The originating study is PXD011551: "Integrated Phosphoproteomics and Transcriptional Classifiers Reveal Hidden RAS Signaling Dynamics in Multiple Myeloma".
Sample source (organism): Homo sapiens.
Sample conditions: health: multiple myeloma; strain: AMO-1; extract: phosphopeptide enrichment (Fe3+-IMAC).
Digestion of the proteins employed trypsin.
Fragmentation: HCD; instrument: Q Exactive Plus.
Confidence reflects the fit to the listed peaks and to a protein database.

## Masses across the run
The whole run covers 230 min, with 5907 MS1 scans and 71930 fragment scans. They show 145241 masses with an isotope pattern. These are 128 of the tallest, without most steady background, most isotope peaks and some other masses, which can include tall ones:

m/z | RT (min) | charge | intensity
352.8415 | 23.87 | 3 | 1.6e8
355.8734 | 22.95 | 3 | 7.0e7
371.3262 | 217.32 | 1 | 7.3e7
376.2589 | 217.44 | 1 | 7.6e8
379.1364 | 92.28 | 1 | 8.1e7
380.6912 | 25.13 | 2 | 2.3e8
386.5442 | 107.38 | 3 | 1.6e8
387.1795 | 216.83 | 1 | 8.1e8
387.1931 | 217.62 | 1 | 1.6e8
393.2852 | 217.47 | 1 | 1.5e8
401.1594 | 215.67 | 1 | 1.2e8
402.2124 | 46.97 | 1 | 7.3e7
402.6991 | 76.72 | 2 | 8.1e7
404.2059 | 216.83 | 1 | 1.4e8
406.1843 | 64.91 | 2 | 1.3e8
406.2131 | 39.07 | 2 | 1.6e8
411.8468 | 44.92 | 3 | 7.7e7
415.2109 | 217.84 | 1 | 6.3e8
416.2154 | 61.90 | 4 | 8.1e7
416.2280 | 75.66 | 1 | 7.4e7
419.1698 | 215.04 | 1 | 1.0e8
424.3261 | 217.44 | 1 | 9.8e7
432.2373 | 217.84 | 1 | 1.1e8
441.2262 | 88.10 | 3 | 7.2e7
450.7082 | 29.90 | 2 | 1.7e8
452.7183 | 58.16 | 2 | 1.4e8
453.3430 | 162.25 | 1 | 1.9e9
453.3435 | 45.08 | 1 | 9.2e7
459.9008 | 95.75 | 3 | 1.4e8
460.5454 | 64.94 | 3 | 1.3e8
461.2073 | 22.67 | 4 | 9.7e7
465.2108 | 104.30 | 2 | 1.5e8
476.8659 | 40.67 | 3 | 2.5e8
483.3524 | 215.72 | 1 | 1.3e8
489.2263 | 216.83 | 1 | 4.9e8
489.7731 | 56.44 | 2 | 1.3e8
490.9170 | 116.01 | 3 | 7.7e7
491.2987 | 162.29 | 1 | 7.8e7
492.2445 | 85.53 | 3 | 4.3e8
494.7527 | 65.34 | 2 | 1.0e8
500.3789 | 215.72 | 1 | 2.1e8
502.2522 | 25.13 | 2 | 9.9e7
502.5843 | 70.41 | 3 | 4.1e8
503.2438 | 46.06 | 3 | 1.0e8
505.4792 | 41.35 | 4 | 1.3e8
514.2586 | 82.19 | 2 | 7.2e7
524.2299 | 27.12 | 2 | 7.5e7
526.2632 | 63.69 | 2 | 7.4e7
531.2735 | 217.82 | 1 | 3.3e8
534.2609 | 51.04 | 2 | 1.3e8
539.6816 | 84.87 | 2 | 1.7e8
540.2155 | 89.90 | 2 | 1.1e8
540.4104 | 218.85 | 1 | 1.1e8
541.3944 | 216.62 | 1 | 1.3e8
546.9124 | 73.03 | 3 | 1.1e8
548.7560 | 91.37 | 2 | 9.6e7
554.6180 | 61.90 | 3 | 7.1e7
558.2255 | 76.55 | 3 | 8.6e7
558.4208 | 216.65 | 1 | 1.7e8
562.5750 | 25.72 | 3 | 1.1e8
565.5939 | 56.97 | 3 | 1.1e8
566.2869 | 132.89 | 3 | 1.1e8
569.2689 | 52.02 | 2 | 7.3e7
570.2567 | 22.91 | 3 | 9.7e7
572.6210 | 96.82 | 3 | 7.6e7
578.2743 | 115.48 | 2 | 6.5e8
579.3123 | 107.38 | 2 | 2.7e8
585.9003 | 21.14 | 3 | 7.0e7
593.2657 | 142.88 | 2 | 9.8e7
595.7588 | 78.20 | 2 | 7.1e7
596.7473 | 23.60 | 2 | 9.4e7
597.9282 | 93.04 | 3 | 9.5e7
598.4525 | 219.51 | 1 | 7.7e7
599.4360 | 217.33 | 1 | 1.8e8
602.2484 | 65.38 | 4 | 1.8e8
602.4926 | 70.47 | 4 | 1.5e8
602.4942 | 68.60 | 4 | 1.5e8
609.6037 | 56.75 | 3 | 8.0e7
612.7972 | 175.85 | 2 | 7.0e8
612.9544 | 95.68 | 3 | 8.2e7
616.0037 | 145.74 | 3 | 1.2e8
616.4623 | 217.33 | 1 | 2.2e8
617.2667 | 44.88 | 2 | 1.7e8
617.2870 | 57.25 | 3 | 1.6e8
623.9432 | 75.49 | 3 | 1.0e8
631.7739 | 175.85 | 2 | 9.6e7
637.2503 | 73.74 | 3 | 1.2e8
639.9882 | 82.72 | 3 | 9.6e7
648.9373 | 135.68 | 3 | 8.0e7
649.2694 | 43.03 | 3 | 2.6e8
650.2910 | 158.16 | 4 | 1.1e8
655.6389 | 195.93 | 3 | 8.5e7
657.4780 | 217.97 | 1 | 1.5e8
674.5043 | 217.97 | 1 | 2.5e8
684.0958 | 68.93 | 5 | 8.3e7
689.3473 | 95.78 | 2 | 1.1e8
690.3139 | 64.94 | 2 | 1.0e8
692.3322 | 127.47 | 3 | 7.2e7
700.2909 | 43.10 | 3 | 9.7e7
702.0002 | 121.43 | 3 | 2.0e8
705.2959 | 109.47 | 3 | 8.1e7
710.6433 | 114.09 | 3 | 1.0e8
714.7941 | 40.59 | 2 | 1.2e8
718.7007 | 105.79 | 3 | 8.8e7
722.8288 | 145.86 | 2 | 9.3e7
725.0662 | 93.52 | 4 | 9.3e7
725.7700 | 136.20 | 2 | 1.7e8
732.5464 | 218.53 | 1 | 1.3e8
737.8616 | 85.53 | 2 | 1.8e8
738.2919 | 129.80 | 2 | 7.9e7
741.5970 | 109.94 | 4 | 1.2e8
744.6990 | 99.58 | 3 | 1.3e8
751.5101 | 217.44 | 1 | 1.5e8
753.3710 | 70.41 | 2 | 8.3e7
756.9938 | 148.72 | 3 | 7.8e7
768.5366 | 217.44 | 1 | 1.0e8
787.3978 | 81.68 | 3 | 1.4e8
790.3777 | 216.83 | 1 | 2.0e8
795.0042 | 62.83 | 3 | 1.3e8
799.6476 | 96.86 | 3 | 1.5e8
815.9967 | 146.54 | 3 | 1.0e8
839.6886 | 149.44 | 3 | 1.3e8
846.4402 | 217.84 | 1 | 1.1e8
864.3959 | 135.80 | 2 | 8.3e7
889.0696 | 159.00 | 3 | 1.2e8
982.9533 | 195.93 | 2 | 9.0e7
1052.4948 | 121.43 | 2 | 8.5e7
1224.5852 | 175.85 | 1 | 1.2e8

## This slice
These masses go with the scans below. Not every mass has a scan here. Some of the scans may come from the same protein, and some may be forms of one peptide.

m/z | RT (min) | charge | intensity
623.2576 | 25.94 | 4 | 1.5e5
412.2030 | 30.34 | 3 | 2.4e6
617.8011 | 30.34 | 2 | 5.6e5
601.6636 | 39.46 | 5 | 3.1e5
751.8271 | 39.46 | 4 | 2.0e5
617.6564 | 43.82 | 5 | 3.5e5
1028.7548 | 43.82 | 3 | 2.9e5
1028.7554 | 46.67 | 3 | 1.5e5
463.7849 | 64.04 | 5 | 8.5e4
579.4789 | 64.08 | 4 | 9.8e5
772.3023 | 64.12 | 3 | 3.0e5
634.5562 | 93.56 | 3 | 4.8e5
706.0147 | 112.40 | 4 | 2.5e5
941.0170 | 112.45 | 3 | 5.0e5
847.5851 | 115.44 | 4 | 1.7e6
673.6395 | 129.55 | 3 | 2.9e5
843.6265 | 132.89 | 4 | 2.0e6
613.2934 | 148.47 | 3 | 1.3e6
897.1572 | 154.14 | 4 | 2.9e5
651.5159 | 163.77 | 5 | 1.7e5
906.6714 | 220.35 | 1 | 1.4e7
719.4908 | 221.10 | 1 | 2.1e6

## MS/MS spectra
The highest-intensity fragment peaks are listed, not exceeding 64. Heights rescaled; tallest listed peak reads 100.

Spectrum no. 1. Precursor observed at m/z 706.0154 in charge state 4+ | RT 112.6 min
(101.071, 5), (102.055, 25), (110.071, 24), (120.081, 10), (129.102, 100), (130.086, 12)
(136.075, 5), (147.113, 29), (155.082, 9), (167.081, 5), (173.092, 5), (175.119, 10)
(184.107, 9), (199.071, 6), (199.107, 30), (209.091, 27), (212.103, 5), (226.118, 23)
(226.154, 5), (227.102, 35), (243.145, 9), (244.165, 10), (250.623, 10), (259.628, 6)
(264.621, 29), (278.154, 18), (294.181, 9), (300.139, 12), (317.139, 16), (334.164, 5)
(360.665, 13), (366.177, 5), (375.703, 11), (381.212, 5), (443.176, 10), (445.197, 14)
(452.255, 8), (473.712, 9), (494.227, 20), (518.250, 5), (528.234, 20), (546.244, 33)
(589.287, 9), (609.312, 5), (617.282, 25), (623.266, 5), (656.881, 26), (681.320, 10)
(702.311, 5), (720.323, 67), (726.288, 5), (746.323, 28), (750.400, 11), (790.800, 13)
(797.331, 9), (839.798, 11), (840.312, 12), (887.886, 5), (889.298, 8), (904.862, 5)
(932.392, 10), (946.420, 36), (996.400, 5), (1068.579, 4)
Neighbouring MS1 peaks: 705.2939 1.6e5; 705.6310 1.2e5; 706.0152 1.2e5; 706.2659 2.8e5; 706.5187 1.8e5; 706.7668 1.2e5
Top hit: RC(cam)QTAEADS(ph)ES(ph)DHEVPEPESEMK
Match probability: 0.99
Not ruled out: -
Protein: Condensin complex subunit 3 (NCAPG, Q9BPX3)
Marked peaks: 129.102 y1-H2O, 720.323 y6, 946.420 y8, 227.102 int. PE, 546.244 b4, 199.107 int. PE-CO, 264.621 b4-H2O(2+), 147.113 y1, 746.323 b6, 209.091 int. PE-H2O, 102.055 imm. E, 617.282 b5, 110.071 imm. H, 528.234 b4-H2O, 494.227 y4, 278.154 y2, 317.139 b2, 445.197 b3, 360.665 y6(2+), 130.086 y1-NH3, 300.139 b5-H2O(2+), 839.798 b14-H3PO4(2+), 443.176 int. EPES, 932.392 b8, 589.287 a5, 473.712 y8(2+), 155.082 int. TA-H2O, 702.311 y6-H2O, 101.071 imm. Q, 173.092 int. TA, 518.250 a4, 366.177 int. HEV, 623.266 y5

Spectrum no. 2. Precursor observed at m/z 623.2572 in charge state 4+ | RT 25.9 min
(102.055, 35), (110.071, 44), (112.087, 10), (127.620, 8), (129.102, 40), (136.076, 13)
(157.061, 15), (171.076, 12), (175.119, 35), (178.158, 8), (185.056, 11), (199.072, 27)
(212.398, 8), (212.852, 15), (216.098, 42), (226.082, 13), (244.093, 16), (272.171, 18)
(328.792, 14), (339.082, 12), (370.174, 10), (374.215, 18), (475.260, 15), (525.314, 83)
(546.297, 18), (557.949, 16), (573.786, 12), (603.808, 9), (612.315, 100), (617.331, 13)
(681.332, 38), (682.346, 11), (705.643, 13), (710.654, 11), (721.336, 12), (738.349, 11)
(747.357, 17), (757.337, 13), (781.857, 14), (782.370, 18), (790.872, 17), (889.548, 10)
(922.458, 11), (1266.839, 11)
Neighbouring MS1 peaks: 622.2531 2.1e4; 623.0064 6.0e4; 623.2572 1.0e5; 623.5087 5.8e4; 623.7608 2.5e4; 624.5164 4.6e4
Top hit: NEEDEGHSNSS(ph)PRHSEAATAQR via the M+1 peak
Match probability: 0.80
Not ruled out: NEEDEGHSNS(ph)SPRHSEAATAQR via the M+1 peak (0.05)
Too few site-determining ions to place the modification firmly.
Protein: Heterogeneous nuclear ribonucleoprotein D0 (HNRNPD, Q14103)
Marked peaks (first sequence): 612.315 y11(2+), 110.071 imm. H, 216.098 a2, 102.055 imm. E, 175.119 y1, 546.297 y5, 374.215 y3, 747.357 y14-H3PO4(2+), 790.872 y15-H3PO4(2+), 244.093 b2, 475.260 y4, 617.331 y6, 226.082 b2-H2O, 112.087 imm. R-NH3, 603.808 y11-NH3(2+)

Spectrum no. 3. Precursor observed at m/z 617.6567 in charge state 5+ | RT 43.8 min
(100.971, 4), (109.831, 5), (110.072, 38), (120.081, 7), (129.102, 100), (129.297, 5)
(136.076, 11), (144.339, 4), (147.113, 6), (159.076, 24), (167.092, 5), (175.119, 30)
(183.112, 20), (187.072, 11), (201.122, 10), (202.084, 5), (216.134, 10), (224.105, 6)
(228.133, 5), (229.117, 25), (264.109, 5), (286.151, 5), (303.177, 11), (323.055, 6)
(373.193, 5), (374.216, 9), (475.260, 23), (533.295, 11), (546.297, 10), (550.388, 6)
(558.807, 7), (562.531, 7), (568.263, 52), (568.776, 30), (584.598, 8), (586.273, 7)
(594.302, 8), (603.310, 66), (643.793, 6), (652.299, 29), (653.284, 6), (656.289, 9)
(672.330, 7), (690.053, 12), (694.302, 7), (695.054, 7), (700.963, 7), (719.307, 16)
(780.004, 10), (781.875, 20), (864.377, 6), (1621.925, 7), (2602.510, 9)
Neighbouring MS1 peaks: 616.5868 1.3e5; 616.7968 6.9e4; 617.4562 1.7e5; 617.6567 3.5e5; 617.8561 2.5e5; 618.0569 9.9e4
Top hit: IDASKNEEDEGHSNSS(ph)PRHS(ph)EAATAQR via the M+1 peak
Match probability: 0.75
Not ruled out: IDAS(ph)KNEEDEGHSNSSPRHS(ph)EAATAQR via the M+1 peak (0.05)
Too few site-determining ions to place the modification firmly.
Protein: Heterogeneous nuclear ribonucleoprotein D0 (HNRNPD, Q14103), if the peptide is right
Marked peaks (first sequence): 603.310 y11-H3PO4(2+), 110.072 imm. H, 175.119 y1, 652.299 y11(2+), 229.117 b2, 475.260 y4, 303.177 y2, 546.297 y5, 201.122 a2, 374.216 y3, 643.793 y11-NH3(2+), 286.151 y2-NH3

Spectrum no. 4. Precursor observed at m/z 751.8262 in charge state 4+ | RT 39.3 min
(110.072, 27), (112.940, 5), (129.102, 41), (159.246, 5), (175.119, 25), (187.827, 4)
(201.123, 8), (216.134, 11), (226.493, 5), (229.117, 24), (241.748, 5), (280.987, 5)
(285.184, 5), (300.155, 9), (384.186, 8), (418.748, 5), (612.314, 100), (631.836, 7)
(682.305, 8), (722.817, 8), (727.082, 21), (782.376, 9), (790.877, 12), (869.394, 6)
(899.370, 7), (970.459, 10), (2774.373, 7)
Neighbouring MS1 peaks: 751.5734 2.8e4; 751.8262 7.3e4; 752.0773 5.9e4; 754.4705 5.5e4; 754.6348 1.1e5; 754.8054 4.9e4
Top hit: IDASKNEEDEGHSNSS(ph)PRHSEAATAQR via the M+1 peak
Match probability: 0.50
Not ruled out: -
Protein: Heterogeneous nuclear ribonucleoprotein D0 (HNRNPD, Q14103), if the peptide is right
Marked peaks: 612.314 y11(2+), 110.072 imm. H, 175.119 y1, 229.117 b2, 727.082 parent-H3PO4(4+), 790.877 y15-H3PO4(2+), 216.134 int. SK, 970.459 y9, 300.155 b3, 201.123 a2, 869.394 b8-H2O

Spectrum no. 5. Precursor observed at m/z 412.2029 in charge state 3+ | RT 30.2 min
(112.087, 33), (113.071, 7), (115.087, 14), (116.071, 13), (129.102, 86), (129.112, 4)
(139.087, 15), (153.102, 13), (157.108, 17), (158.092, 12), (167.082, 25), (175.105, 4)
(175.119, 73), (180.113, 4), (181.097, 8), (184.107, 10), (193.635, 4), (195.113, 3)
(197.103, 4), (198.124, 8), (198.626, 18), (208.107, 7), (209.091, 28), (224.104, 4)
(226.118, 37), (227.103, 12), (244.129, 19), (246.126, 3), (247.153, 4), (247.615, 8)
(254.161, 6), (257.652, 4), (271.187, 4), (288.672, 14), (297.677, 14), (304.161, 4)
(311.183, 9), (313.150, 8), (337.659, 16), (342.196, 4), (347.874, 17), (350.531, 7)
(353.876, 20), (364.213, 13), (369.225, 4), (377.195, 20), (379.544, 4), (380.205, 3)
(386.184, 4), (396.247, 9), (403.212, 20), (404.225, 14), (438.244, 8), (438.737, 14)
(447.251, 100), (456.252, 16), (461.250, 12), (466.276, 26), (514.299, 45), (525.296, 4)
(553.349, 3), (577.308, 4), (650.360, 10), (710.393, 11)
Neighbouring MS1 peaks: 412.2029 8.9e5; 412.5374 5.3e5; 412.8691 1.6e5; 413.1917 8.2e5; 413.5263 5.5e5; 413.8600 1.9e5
Top hit: DKS(ph)PGRPLER
Match probability: 0.99
Not ruled out: -
Protein: Citron Rho-interacting kinase (CIT, O14578)
Marked peaks: 447.251 y8-H3PO4(2+), 175.119 y1, 514.299 y4, 226.118 b2-H2O, 112.087 imm. R-NH3, 244.129 b2, 157.108 y1-H2O, 404.225 y7-NH3(2+), 364.213 y6(2+), 227.103 b2-NH3, 158.092 y1-NH3, 710.393 y6-NH3, 650.360 int. PGRPLE, 311.183 int. PGR, 313.150 b3-H3PO4, 379.544 parent-H3PO4(3+), 304.161 y2, 129.112 imm. R, 257.652 y4(2+)

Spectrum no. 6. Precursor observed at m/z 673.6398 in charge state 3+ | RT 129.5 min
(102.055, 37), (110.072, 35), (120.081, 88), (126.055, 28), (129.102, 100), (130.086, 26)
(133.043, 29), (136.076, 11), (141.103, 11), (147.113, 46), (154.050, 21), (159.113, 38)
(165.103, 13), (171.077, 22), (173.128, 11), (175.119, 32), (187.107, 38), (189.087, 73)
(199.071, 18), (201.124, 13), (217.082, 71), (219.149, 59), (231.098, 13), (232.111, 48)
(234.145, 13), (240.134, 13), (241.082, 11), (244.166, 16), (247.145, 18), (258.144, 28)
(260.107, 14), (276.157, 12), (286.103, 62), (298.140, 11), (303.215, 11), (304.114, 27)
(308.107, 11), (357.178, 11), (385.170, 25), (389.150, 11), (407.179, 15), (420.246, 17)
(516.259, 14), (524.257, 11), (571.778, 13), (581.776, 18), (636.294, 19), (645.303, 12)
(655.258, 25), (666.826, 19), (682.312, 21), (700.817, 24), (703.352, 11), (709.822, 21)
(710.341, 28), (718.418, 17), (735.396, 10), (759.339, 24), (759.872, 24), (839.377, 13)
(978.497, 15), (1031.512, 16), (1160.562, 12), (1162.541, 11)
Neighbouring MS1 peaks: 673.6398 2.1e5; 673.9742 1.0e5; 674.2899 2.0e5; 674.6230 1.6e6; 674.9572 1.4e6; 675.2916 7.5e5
Top hit: SESVVSGLDS(ph)PAKTSSMEK
Match probability: 0.99
Not ruled out: -
Protein: Citron Rho-interacting kinase (CIT, O14578)
Marked peaks: 129.102 y1-H2O, 189.087 a2, 217.082 b2, 286.103 b3-H2O, 147.113 y1, 102.055 imm. E, 710.341 y14-H3PO4(2+), 258.144 y2-H2O, 304.114 b3, 130.086 y1-NH3, 385.170 b4-H2O, 759.872 y15-H3PO4(2+), 759.339 y14(2+), 682.312 y6, 666.826 y13-H3PO4(2+), 199.071 b2-H2O, 581.776 y11-H3PO4(2+), 978.497 y9, 276.157 y2, 524.257 y10-H3PO4(2+), 1162.541 y11-H3PO4

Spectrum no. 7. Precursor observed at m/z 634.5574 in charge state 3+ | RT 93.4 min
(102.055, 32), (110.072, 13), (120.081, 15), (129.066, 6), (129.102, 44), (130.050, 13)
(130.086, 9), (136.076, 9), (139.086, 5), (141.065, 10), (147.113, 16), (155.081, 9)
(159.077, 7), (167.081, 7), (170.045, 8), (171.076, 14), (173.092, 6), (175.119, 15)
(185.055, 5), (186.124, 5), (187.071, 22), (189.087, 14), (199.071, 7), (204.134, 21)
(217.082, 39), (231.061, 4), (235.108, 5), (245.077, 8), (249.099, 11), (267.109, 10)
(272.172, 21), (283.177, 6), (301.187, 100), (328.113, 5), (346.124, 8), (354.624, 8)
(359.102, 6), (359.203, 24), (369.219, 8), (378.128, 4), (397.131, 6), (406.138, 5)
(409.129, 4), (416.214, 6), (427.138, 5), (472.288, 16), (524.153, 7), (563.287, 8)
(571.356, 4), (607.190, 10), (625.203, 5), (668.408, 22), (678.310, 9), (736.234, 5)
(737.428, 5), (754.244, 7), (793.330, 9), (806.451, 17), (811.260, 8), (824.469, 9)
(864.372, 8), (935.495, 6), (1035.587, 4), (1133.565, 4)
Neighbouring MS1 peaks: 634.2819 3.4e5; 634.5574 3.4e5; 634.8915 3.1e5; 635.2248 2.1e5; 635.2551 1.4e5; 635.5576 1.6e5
Top hit: EHC(cam)DT(ph)EGEADDFDPGK
Match probability: 0.99
Not ruled out: -
Protein: Bromodomain-containing protein 9 (BRD9, Q9H8M2)
Marked peaks: 301.187 y3, 129.102 y1-H2O, 102.055 a1, 187.071 int. EG, 204.134 y2, 147.113 y1, 120.081 imm. F, 110.072 imm. H, 249.099 b2-H2O, 267.109 b2, 793.330 y7, 130.086 y1-NH3, 678.310 y6, 155.081 int. PG, 563.287 y5, 864.372 y8, 811.260 b7-H3PO4, 524.153 b4-H2O, 159.077 int. EG-CO, 754.244 b6-H3PO4, 416.214 y4, 283.177 y3-H2O, 625.203 b5-H3PO4, 406.138 b7-H3PO4(2+), 186.124 y2-H2O, 427.138 b3, 378.128 int. DDF, 231.061 int. DD, 409.129 b3-H2O

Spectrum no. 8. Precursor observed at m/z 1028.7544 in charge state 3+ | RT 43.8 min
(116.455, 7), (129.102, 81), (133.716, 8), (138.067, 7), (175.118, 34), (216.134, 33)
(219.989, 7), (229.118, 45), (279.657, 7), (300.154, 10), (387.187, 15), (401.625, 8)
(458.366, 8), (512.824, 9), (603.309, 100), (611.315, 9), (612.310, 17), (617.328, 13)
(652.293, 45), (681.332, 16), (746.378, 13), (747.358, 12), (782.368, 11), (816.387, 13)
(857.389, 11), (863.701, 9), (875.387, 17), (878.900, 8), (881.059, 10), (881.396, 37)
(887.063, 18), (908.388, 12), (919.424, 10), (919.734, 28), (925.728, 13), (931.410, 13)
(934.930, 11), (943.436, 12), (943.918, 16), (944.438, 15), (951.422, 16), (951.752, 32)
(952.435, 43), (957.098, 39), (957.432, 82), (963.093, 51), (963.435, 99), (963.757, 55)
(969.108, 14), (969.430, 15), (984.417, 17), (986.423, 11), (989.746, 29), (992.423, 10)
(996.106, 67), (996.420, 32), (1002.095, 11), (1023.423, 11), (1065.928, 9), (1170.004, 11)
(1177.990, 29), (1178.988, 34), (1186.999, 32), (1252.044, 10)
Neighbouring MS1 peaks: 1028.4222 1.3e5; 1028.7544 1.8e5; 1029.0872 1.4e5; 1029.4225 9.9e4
Top hit: IDAS(ph)KNEEDEGHSNSS(ph)PRHSEAATAQR via the M+1 peak
Match probability: 0.55
Not ruled out: IDAS(ph)KNEEDEGHSNSSPRHS(ph)EAATAQR via the M+1 peak (0.15); IDAS(ph)KNEEDEGHSNS(ph)SPRHSEAATAQR via the M+1 peak (0.10)
Too few site-determining ions to place the modification firmly.
Protein: Heterogeneous nuclear ribonucleoprotein D0 (HNRNPD, Q14103), if the peptide is right
Marked peaks (first sequence): 603.309 y11-H2O(2+), 229.118 b2, 952.435 y18-H3PO4(2+), 175.118 y1, 1178.988 y21-H2O(2+), 984.417 b9-H3PO4, 612.310 y11(2+), 617.328 y6, 816.387 y8-NH3, 746.378 y7, 747.358 y14-H3PO4(2+), 908.388 y16(2+), 300.154 b3, 992.423 y18-H2O(2+), 611.315 b6-H3PO4

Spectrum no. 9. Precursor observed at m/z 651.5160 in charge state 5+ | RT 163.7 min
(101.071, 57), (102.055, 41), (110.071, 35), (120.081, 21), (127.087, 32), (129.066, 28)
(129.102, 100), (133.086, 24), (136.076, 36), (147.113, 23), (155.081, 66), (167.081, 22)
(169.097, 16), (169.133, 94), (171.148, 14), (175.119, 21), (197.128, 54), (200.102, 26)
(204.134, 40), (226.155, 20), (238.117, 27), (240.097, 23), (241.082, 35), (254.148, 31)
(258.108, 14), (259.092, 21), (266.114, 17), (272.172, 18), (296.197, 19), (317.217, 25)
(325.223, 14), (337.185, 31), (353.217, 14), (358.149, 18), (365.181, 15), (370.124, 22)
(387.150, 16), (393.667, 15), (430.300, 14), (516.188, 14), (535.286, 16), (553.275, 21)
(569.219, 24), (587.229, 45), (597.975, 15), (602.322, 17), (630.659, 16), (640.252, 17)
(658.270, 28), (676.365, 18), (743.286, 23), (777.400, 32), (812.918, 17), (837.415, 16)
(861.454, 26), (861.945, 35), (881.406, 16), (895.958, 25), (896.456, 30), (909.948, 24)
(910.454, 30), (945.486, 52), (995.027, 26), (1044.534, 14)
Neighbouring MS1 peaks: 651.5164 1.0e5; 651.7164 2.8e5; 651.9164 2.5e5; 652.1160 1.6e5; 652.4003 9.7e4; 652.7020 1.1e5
Top hit: QEEEAAQQGPVVVS(ph)PASDYKDKYSHLIGK
Match probability: 0.99
Not ruled out: -
Protein: Sperm-associated antigen 7 (SPAG7, O75391)
Marked peaks: 129.102 y1-H2O, 101.071 a1, 945.486 y17-H3PO4(2+), 587.229 b5, 102.055 imm. E, 204.134 y2, 136.076 imm. Y, 110.071 imm. H, 241.082 b2-NH3, 777.400 y13(2+), 254.148 int. GPV, 896.456 y16-H3PO4(2+) isotope, 658.270 b6, 861.454 y15(2+), 995.027 y18-H3PO4(2+), 895.958 y16-H3PO4(2+), 317.217 y3, 569.219 b5-H2O, 147.113 y1, 240.097 b2-H2O, 370.124 b3-NH3, 296.197 int. PVV, 676.365 y11(2+), 640.252 b6-H2O, 812.918 y14(2+), 387.150 b3, 535.286 int. YKDK, 258.108 b2, 516.188 b4, 430.300 y4, 353.217 int. GPVV

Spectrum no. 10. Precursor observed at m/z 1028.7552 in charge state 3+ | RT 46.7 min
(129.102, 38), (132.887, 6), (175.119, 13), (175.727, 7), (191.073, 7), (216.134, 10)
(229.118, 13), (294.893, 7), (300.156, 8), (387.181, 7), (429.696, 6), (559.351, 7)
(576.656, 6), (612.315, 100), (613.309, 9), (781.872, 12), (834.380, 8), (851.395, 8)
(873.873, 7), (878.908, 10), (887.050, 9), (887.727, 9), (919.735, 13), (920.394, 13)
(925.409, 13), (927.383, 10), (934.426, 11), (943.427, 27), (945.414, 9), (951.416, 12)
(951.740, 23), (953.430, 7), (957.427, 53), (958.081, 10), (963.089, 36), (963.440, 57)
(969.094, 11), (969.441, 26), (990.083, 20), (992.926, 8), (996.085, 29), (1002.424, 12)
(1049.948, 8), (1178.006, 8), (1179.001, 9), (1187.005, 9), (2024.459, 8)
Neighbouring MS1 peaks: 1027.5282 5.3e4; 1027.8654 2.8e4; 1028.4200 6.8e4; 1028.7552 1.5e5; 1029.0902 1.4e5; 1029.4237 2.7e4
Top hit: IDASKNEEDEGHS(ph)NSS(ph)PRHSEAATAQR via the M+1 peak
Match probability: 0.45
Not ruled out: IDASKNEEDEGHSNS(ph)S(ph)PRHSEAATAQR via the M+1 peak (0.25); IDAS(ph)KNEEDEGHSNSS(ph)PRHSEAATAQR via the M+1 peak (0.05)
Too few site-determining ions to place the modification firmly.
Protein: Heterogeneous nuclear ribonucleoprotein D0 (HNRNPD, Q14103), if the peptide is right
Marked peaks (first sequence): 612.315 y11(2+), 175.119 y1, 229.118 b2, 1002.424 b9, 300.156 b3, 1049.948 y19-H3PO4(2+), 953.430 y9-NH3, 387.181 b4

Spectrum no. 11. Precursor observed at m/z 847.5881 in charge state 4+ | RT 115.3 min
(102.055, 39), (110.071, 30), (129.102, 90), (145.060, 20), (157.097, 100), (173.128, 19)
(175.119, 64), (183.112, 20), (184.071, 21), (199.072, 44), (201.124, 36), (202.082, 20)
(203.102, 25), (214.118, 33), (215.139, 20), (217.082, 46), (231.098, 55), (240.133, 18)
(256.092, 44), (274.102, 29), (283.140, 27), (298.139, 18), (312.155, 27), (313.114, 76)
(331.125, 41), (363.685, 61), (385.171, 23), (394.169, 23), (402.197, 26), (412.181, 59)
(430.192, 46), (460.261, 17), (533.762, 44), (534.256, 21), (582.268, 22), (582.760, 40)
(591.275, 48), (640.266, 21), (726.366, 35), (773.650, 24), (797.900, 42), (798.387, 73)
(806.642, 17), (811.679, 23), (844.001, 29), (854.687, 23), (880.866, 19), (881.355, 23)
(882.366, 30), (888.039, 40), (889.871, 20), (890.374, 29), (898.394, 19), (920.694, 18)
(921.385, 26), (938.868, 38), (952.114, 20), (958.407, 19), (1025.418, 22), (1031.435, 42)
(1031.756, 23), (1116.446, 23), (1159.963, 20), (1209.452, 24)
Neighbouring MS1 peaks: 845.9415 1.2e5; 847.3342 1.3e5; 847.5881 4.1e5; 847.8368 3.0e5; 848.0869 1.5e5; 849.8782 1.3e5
Top hit: VGGSEVTELSGSGHDSSY(ph)YDDRS(ph)DHERER via the M+1 peak
Match probability: 0.30
Not ruled out: VGGSEVTELSGSGHDSS(ph)YYDDRS(ph)DHERER via the M+1 peak (0.20); VGGSEVTELSGSGHDS(ph)SYYDDRS(ph)DHERER via the M+1 peak (0.20); VGGSEVTELSGSGHDSSYY(ph)DDRS(ph)DHERER via the M+1 peak (0.10)
Too few site-determining ions to place the modification firmly.
Protein: Bromodomain-containing protein 9 (BRD9, Q9H8M2), if the peptide is right
Marked peaks (first sequence): 157.097 b2, 129.102 a2, 175.119 y1, 363.685 y5(2+), 412.181 b5-H2O, 591.275 y9-H3PO4(2+), 430.192 b5, 256.092 int. GSE-H2O, 533.762 y8-H3PO4(2+), 331.125 int. GGSE, 102.055 imm. E, 938.868 y14-H3PO4(2+), 726.366 y5, 214.118 b3, 110.071 imm. H, 274.102 int. GSE, 283.140 b4-H2O, 402.197 a5, 640.266 y9(2+), 184.071 int. GGS-H2O, 202.082 int. GGS, 460.261 y3

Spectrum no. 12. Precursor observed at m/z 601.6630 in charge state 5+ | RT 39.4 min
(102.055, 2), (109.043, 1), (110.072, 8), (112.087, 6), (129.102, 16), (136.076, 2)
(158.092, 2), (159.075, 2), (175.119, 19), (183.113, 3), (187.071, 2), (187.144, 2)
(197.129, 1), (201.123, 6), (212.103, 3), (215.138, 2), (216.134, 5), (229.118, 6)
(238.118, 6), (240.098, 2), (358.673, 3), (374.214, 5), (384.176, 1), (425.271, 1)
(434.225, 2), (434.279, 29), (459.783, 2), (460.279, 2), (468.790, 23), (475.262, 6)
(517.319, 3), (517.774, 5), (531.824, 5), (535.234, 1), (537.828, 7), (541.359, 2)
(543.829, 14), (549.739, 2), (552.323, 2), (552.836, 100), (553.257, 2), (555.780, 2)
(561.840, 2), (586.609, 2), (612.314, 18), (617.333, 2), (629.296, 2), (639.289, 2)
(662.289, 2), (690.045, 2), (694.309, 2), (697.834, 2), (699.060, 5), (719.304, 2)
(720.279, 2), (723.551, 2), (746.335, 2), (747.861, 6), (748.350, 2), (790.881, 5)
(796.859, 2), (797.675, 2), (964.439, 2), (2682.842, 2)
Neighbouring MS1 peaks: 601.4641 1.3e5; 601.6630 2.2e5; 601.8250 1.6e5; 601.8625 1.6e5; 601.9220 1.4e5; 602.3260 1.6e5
Top hit: IDASKNEEDEGHSNSS(ph)PRHSEAATAQR via the M+1 peak
Match probability: 0.65
Not ruled out: IDASKNEEDEGHS(ph)NSSPRHSEAATAQR via the M+1 peak (0.10); IDASKNEEDEGHSNS(ph)SPRHSEAATAQR via the M+1 peak (0.10)
Too few site-determining ions to place the modification firmly.
Protein: Heterogeneous nuclear ribonucleoprotein D0 (HNRNPD, Q14103)
Marked peaks (first sequence): 175.119 y1, 612.314 y11(2+), 110.072 imm. H, 475.262 y4, 229.118 b2, 201.123 a2, 112.087 imm. R-NH3, 790.881 y15-H3PO4(2+), 374.214 y3, 102.055 imm. E, 617.333 y6, 158.092 y1-NH3

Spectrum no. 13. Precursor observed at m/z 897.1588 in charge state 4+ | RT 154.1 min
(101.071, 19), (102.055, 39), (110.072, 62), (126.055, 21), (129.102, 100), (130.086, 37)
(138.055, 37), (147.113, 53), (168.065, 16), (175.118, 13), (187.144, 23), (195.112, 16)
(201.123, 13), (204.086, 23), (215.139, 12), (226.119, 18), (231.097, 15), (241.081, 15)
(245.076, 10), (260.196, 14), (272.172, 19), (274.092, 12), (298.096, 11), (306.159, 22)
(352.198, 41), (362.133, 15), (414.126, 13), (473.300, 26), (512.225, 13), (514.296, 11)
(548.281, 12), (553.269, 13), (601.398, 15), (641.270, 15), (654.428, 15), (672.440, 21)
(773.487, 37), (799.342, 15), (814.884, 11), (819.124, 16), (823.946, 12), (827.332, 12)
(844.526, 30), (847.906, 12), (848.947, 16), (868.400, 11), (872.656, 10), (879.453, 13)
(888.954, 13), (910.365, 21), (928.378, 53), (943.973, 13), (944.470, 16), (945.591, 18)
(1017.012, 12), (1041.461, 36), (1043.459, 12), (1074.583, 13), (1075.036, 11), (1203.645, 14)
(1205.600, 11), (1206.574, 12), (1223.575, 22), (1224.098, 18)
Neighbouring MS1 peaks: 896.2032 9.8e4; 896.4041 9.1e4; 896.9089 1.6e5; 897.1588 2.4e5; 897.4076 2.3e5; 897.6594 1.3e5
Top hit: TLHC(cam)EGTEINS(ph)DDEQESKEVEETATAKNVLK via the M+1 peak
Match probability: 0.85
Not ruled out: TLHC(cam)EGTEINSDDEQES(ph)KEVEETATAKNVLK via the M+1 peak (0.15)
Too few site-determining ions to place the modification firmly.
Protein: Condensin complex subunit 3 (NCAPG, Q9BPX3)
Marked peaks (first sequence): 129.102 y1-H2O, 110.072 imm. H, 928.378 b8, 147.113 y1, 352.198 b3, 102.055 imm. E, 130.086 y1-NH3, 773.487 y7, 1041.461 b9, 844.526 y8, 473.300 y4, 187.144 a2, 1223.575 y22-H3PO4(2+), 672.440 y6, 910.365 b8-H2O, 101.071 imm. Q, 944.470 y17-NH3(2+) isotope, 601.398 y5, 641.270 b5, 799.342 b7, 231.097 int. TE, 260.196 y2, 1203.645 y11, 879.453 y16-H2O(2+), 512.225 b4, 943.973 y17-NH3(2+), 215.139 b2, 823.946 y15(2+), 1017.012 y18(2+), 298.096 int. HC(cam), 245.076 int. DE

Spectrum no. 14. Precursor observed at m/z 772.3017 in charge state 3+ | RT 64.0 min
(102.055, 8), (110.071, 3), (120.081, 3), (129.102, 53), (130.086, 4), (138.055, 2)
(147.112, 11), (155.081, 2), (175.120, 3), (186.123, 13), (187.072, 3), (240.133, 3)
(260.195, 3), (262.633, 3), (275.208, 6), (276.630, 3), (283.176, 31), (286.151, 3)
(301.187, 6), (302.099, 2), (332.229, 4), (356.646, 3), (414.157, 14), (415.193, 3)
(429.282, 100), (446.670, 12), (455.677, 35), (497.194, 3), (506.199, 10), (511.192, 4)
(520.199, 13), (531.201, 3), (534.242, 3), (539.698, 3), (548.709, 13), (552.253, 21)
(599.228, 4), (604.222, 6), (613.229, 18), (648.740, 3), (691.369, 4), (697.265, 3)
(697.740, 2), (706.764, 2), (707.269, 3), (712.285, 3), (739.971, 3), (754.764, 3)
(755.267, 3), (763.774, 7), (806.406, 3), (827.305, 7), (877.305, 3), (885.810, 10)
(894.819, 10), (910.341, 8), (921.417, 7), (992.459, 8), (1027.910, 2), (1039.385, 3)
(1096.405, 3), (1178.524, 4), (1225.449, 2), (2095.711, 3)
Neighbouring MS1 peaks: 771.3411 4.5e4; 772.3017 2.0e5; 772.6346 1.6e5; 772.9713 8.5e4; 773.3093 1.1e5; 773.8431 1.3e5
Top hit: EREHC(cam)DT(ph)EGEADDFDPGKK
Match probability: 0.99
Not ruled out: -
Protein: Bromodomain-containing protein 9 (BRD9, Q9H8M2)
Marked peaks: 429.282 y4, 129.102 y1-H2O, 455.677 b7-H3PO4(2+), 283.176 int. PGK, 552.253 b4, 613.229 b10-H3PO4(2+), 414.157 b6(2+), 520.199 b8-H3PO4(2+), 186.123 int. GK, 548.709 b9-H3PO4(2+), 147.112 y1, 894.819 b15-H3PO4(2+), 992.459 y9, 102.055 a1, 910.341 b7-H3PO4, 827.305 b6, 763.774 b13-H3PO4(2+), 921.417 y8, 275.208 y2, 332.229 y3, 1178.524 y11, 691.369 y6, 130.086 y1-NH3, 110.071 imm. H, 120.081 imm. F, 286.151 b2, 415.193 b3, 356.646 b5(2+), 187.072 int. EG, 1096.405 b9-H3PO4, 534.242 b4-H2O, 276.630 b4(2+), 712.285 b5, 1039.385 b8-H3PO4, 806.406 y7, 648.740 b11-H3PO4(2+), 877.305 b14-H2O(2+), 697.740 b11(2+), 302.099 int. ADD, 155.081 int. PG, 1225.449 b10-H3PO4

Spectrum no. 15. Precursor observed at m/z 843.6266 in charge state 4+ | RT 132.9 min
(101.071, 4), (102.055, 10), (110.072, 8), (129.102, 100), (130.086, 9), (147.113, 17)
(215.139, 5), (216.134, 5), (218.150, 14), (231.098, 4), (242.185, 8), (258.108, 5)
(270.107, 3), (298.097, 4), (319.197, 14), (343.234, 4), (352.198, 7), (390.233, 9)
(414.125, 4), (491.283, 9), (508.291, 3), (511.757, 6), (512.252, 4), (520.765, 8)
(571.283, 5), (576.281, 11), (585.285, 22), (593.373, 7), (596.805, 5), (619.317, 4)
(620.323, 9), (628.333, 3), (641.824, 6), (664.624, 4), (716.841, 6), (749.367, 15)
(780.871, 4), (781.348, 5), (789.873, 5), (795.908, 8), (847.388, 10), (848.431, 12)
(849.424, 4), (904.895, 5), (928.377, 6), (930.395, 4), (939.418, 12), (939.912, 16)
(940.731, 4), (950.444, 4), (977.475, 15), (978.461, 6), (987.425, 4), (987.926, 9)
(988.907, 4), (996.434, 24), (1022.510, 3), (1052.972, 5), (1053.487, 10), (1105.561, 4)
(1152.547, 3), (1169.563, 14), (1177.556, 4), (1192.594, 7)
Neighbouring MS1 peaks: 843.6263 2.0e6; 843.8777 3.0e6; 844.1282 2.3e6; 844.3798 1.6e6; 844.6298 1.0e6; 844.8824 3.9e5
Top hit: IKTLHC(cam)EGTEINS(ph)DDEQESKEVEETATAK
Match probability: 0.99
Not ruled out: -
Protein: Condensin complex subunit 3 (NCAPG, Q9BPX3)
Marked peaks: 129.102 y1-H2O, 996.434 y18-H3PO4(2+), 585.285 b10(2+), 147.113 y1, 939.912 y17-H3PO4(2+) isotope, 977.475 y9, 749.367 y7, 319.197 y3, 218.150 y2, 1169.563 b10, 939.418 y17-H3PO4(2+), 848.431 y8, 576.281 b10-H2O(2+), 102.055 imm. E, 847.388 y15(2+), 130.086 y1-NH3, 620.323 y6, 491.283 y5, 390.233 y4, 242.185 b2, 110.072 imm. H, 520.765 b9(2+), 1192.594 y11, 593.373 b5, 352.198 int. TLH, 511.757 b9-H2O(2+), 716.841 y13-NH3(2+), 641.824 b11(2+), 904.895 y16(2+), 596.805 y11(2+), 789.873 y14(2+), 215.139 int. TL, 258.108 int. EQ, 216.134 int. SK, 1052.972 y19-H3PO4(2+), 1105.561 y10, 343.234 b3, 231.098 int. TE, 512.252 b9-NH3(2+), 298.097 int. HC(cam), 780.871 y14-H2O(2+), 101.071 imm. Q, 1152.547 b10-NH3, 1022.510 b9-H2O

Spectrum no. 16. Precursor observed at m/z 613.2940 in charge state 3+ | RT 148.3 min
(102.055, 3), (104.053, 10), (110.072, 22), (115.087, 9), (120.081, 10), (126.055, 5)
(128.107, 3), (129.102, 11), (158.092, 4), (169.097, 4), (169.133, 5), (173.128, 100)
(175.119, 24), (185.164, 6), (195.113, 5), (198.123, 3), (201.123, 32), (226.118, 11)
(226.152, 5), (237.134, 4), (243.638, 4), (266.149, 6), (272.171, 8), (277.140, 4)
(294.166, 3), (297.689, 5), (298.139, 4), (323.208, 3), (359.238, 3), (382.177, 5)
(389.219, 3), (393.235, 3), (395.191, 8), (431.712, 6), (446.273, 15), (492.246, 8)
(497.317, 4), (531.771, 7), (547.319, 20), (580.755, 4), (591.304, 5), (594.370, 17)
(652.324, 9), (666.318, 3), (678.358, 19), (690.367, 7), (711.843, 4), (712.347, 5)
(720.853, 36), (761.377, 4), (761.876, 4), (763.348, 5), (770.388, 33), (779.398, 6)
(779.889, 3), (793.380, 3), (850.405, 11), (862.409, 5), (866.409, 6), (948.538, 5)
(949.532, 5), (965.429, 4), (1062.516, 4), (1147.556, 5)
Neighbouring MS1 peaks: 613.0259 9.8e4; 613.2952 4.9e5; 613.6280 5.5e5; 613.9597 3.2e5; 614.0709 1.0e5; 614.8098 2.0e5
Top hit: SLVHRLS(ph)DGDMTSALR
Match probability: 0.99
Not ruled out: -
Protein: ATR-interacting protein (ATRIP, Q8WXE1)
Marked peaks: 173.128 a2, 720.853 y13-H3PO4(2+), 770.388 y14-H3PO4(2+), 201.123 b2, 175.119 y1, 110.072 imm. H, 547.319 y5, 678.358 y6, 446.273 y4, 850.405 y8, 104.053 imm. M, 652.324 y12-H3PO4(2+), 531.771 b10-H3PO4(2+), 158.092 y1-NH3, 580.755 b10(2+), 1062.516 b10-H3PO4, 237.134 int. VH, 965.429 y9, 294.166 int. HR, 393.235 int. VHR, 359.238 y3, 793.380 y7

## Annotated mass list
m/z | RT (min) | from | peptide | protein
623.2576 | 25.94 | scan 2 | NEEDEGHSNSS(ph)PRHSEAATAQR via the M+1 peak (site uncertain) | HNRNPD
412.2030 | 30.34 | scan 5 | DKS(ph)PGRPLER | CIT
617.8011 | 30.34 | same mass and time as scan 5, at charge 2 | DKS(ph)PGRPLER | CIT
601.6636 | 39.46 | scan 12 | IDASKNEEDEGHSNSS(ph)PRHSEAATAQR via the M+1 peak (site uncertain) | HNRNPD
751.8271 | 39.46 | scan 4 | IDASKNEEDEGHSNSS(ph)PRHSEAATAQR via the M+1 peak (uncertain) | HNRNPD, if the peptide is right
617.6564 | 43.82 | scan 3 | IDASKNEEDEGHSNSS(ph)PRHS(ph)EAATAQR via the M+1 peak (uncertain) | HNRNPD, if the peptide is right
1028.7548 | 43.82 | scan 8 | IDAS(ph)KNEEDEGHSNSS(ph)PRHSEAATAQR via the M+1 peak (uncertain) | HNRNPD, if the peptide is right
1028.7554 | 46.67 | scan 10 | IDASKNEEDEGHS(ph)NSS(ph)PRHSEAATAQR via the M+1 peak (only a guess) | HNRNPD, if the peptide is right
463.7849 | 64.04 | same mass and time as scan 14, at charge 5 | EREHC(cam)DT(ph)EGEADDFDPGKK | BRD9
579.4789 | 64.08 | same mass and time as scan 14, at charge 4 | EREHC(cam)DT(ph)EGEADDFDPGKK | BRD9
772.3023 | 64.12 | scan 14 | EREHC(cam)DT(ph)EGEADDFDPGKK | BRD9
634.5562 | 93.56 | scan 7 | EHC(cam)DT(ph)EGEADDFDPGK | BRD9
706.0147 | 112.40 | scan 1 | RC(cam)QTAEADS(ph)ES(ph)DHEVPEPESEMK | NCAPG
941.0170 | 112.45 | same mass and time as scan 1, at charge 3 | RC(cam)QTAEADS(ph)ES(ph)DHEVPEPESEMK | NCAPG
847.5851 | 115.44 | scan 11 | VGGSEVTELSGSGHDSSY(ph)YDDRS(ph)DHERER via the M+1 peak (only a guess) | BRD9, if the peptide is right
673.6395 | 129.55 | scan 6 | SESVVSGLDS(ph)PAKTSSMEK | CIT
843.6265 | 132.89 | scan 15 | IKTLHC(cam)EGTEINS(ph)DDEQESKEVEETATAK | NCAPG
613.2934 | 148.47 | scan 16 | SLVHRLS(ph)DGDMTSALR | ATRIP
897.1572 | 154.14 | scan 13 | TLHC(cam)EGTEINS(ph)DDEQESKEVEETATAKNVLK via the M+1 peak (site uncertain) | NCAPG
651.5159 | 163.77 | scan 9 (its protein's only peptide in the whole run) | QEEEAAQQGPVVVS(ph)PASDYKDKYSHLIGK | SPAG7 (rests on one peptide)
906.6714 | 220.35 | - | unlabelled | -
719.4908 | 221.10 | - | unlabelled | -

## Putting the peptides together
- Scans 1, 13 and 15: 3 peptides of Condensin complex subunit 3 (NCAPG, Q9BPX3). These scans cover residues 662-694 and 965-987 of its 1015 residues.
- Scans 2 and 12: 2 peptides of Heterogeneous nuclear ribonucleoprotein D0 (HNRNPD, Q14103). These scans cover residues 68-94 of its 355 residues. Scans 3, 4, 8 and 10 may belong here too.
- Scans 5 and 6: 2 peptides of Citron Rho-interacting kinase (CIT, O14578). These scans cover residues 431-449 and 1969-1978 of its 2027 residues.
- Scans 7 and 14: 2 peptides of Bromodomain-containing protein 9 (BRD9, Q9H8M2). These scans cover residues 97-115 of its 597 residues. Scan 11 may belong here too.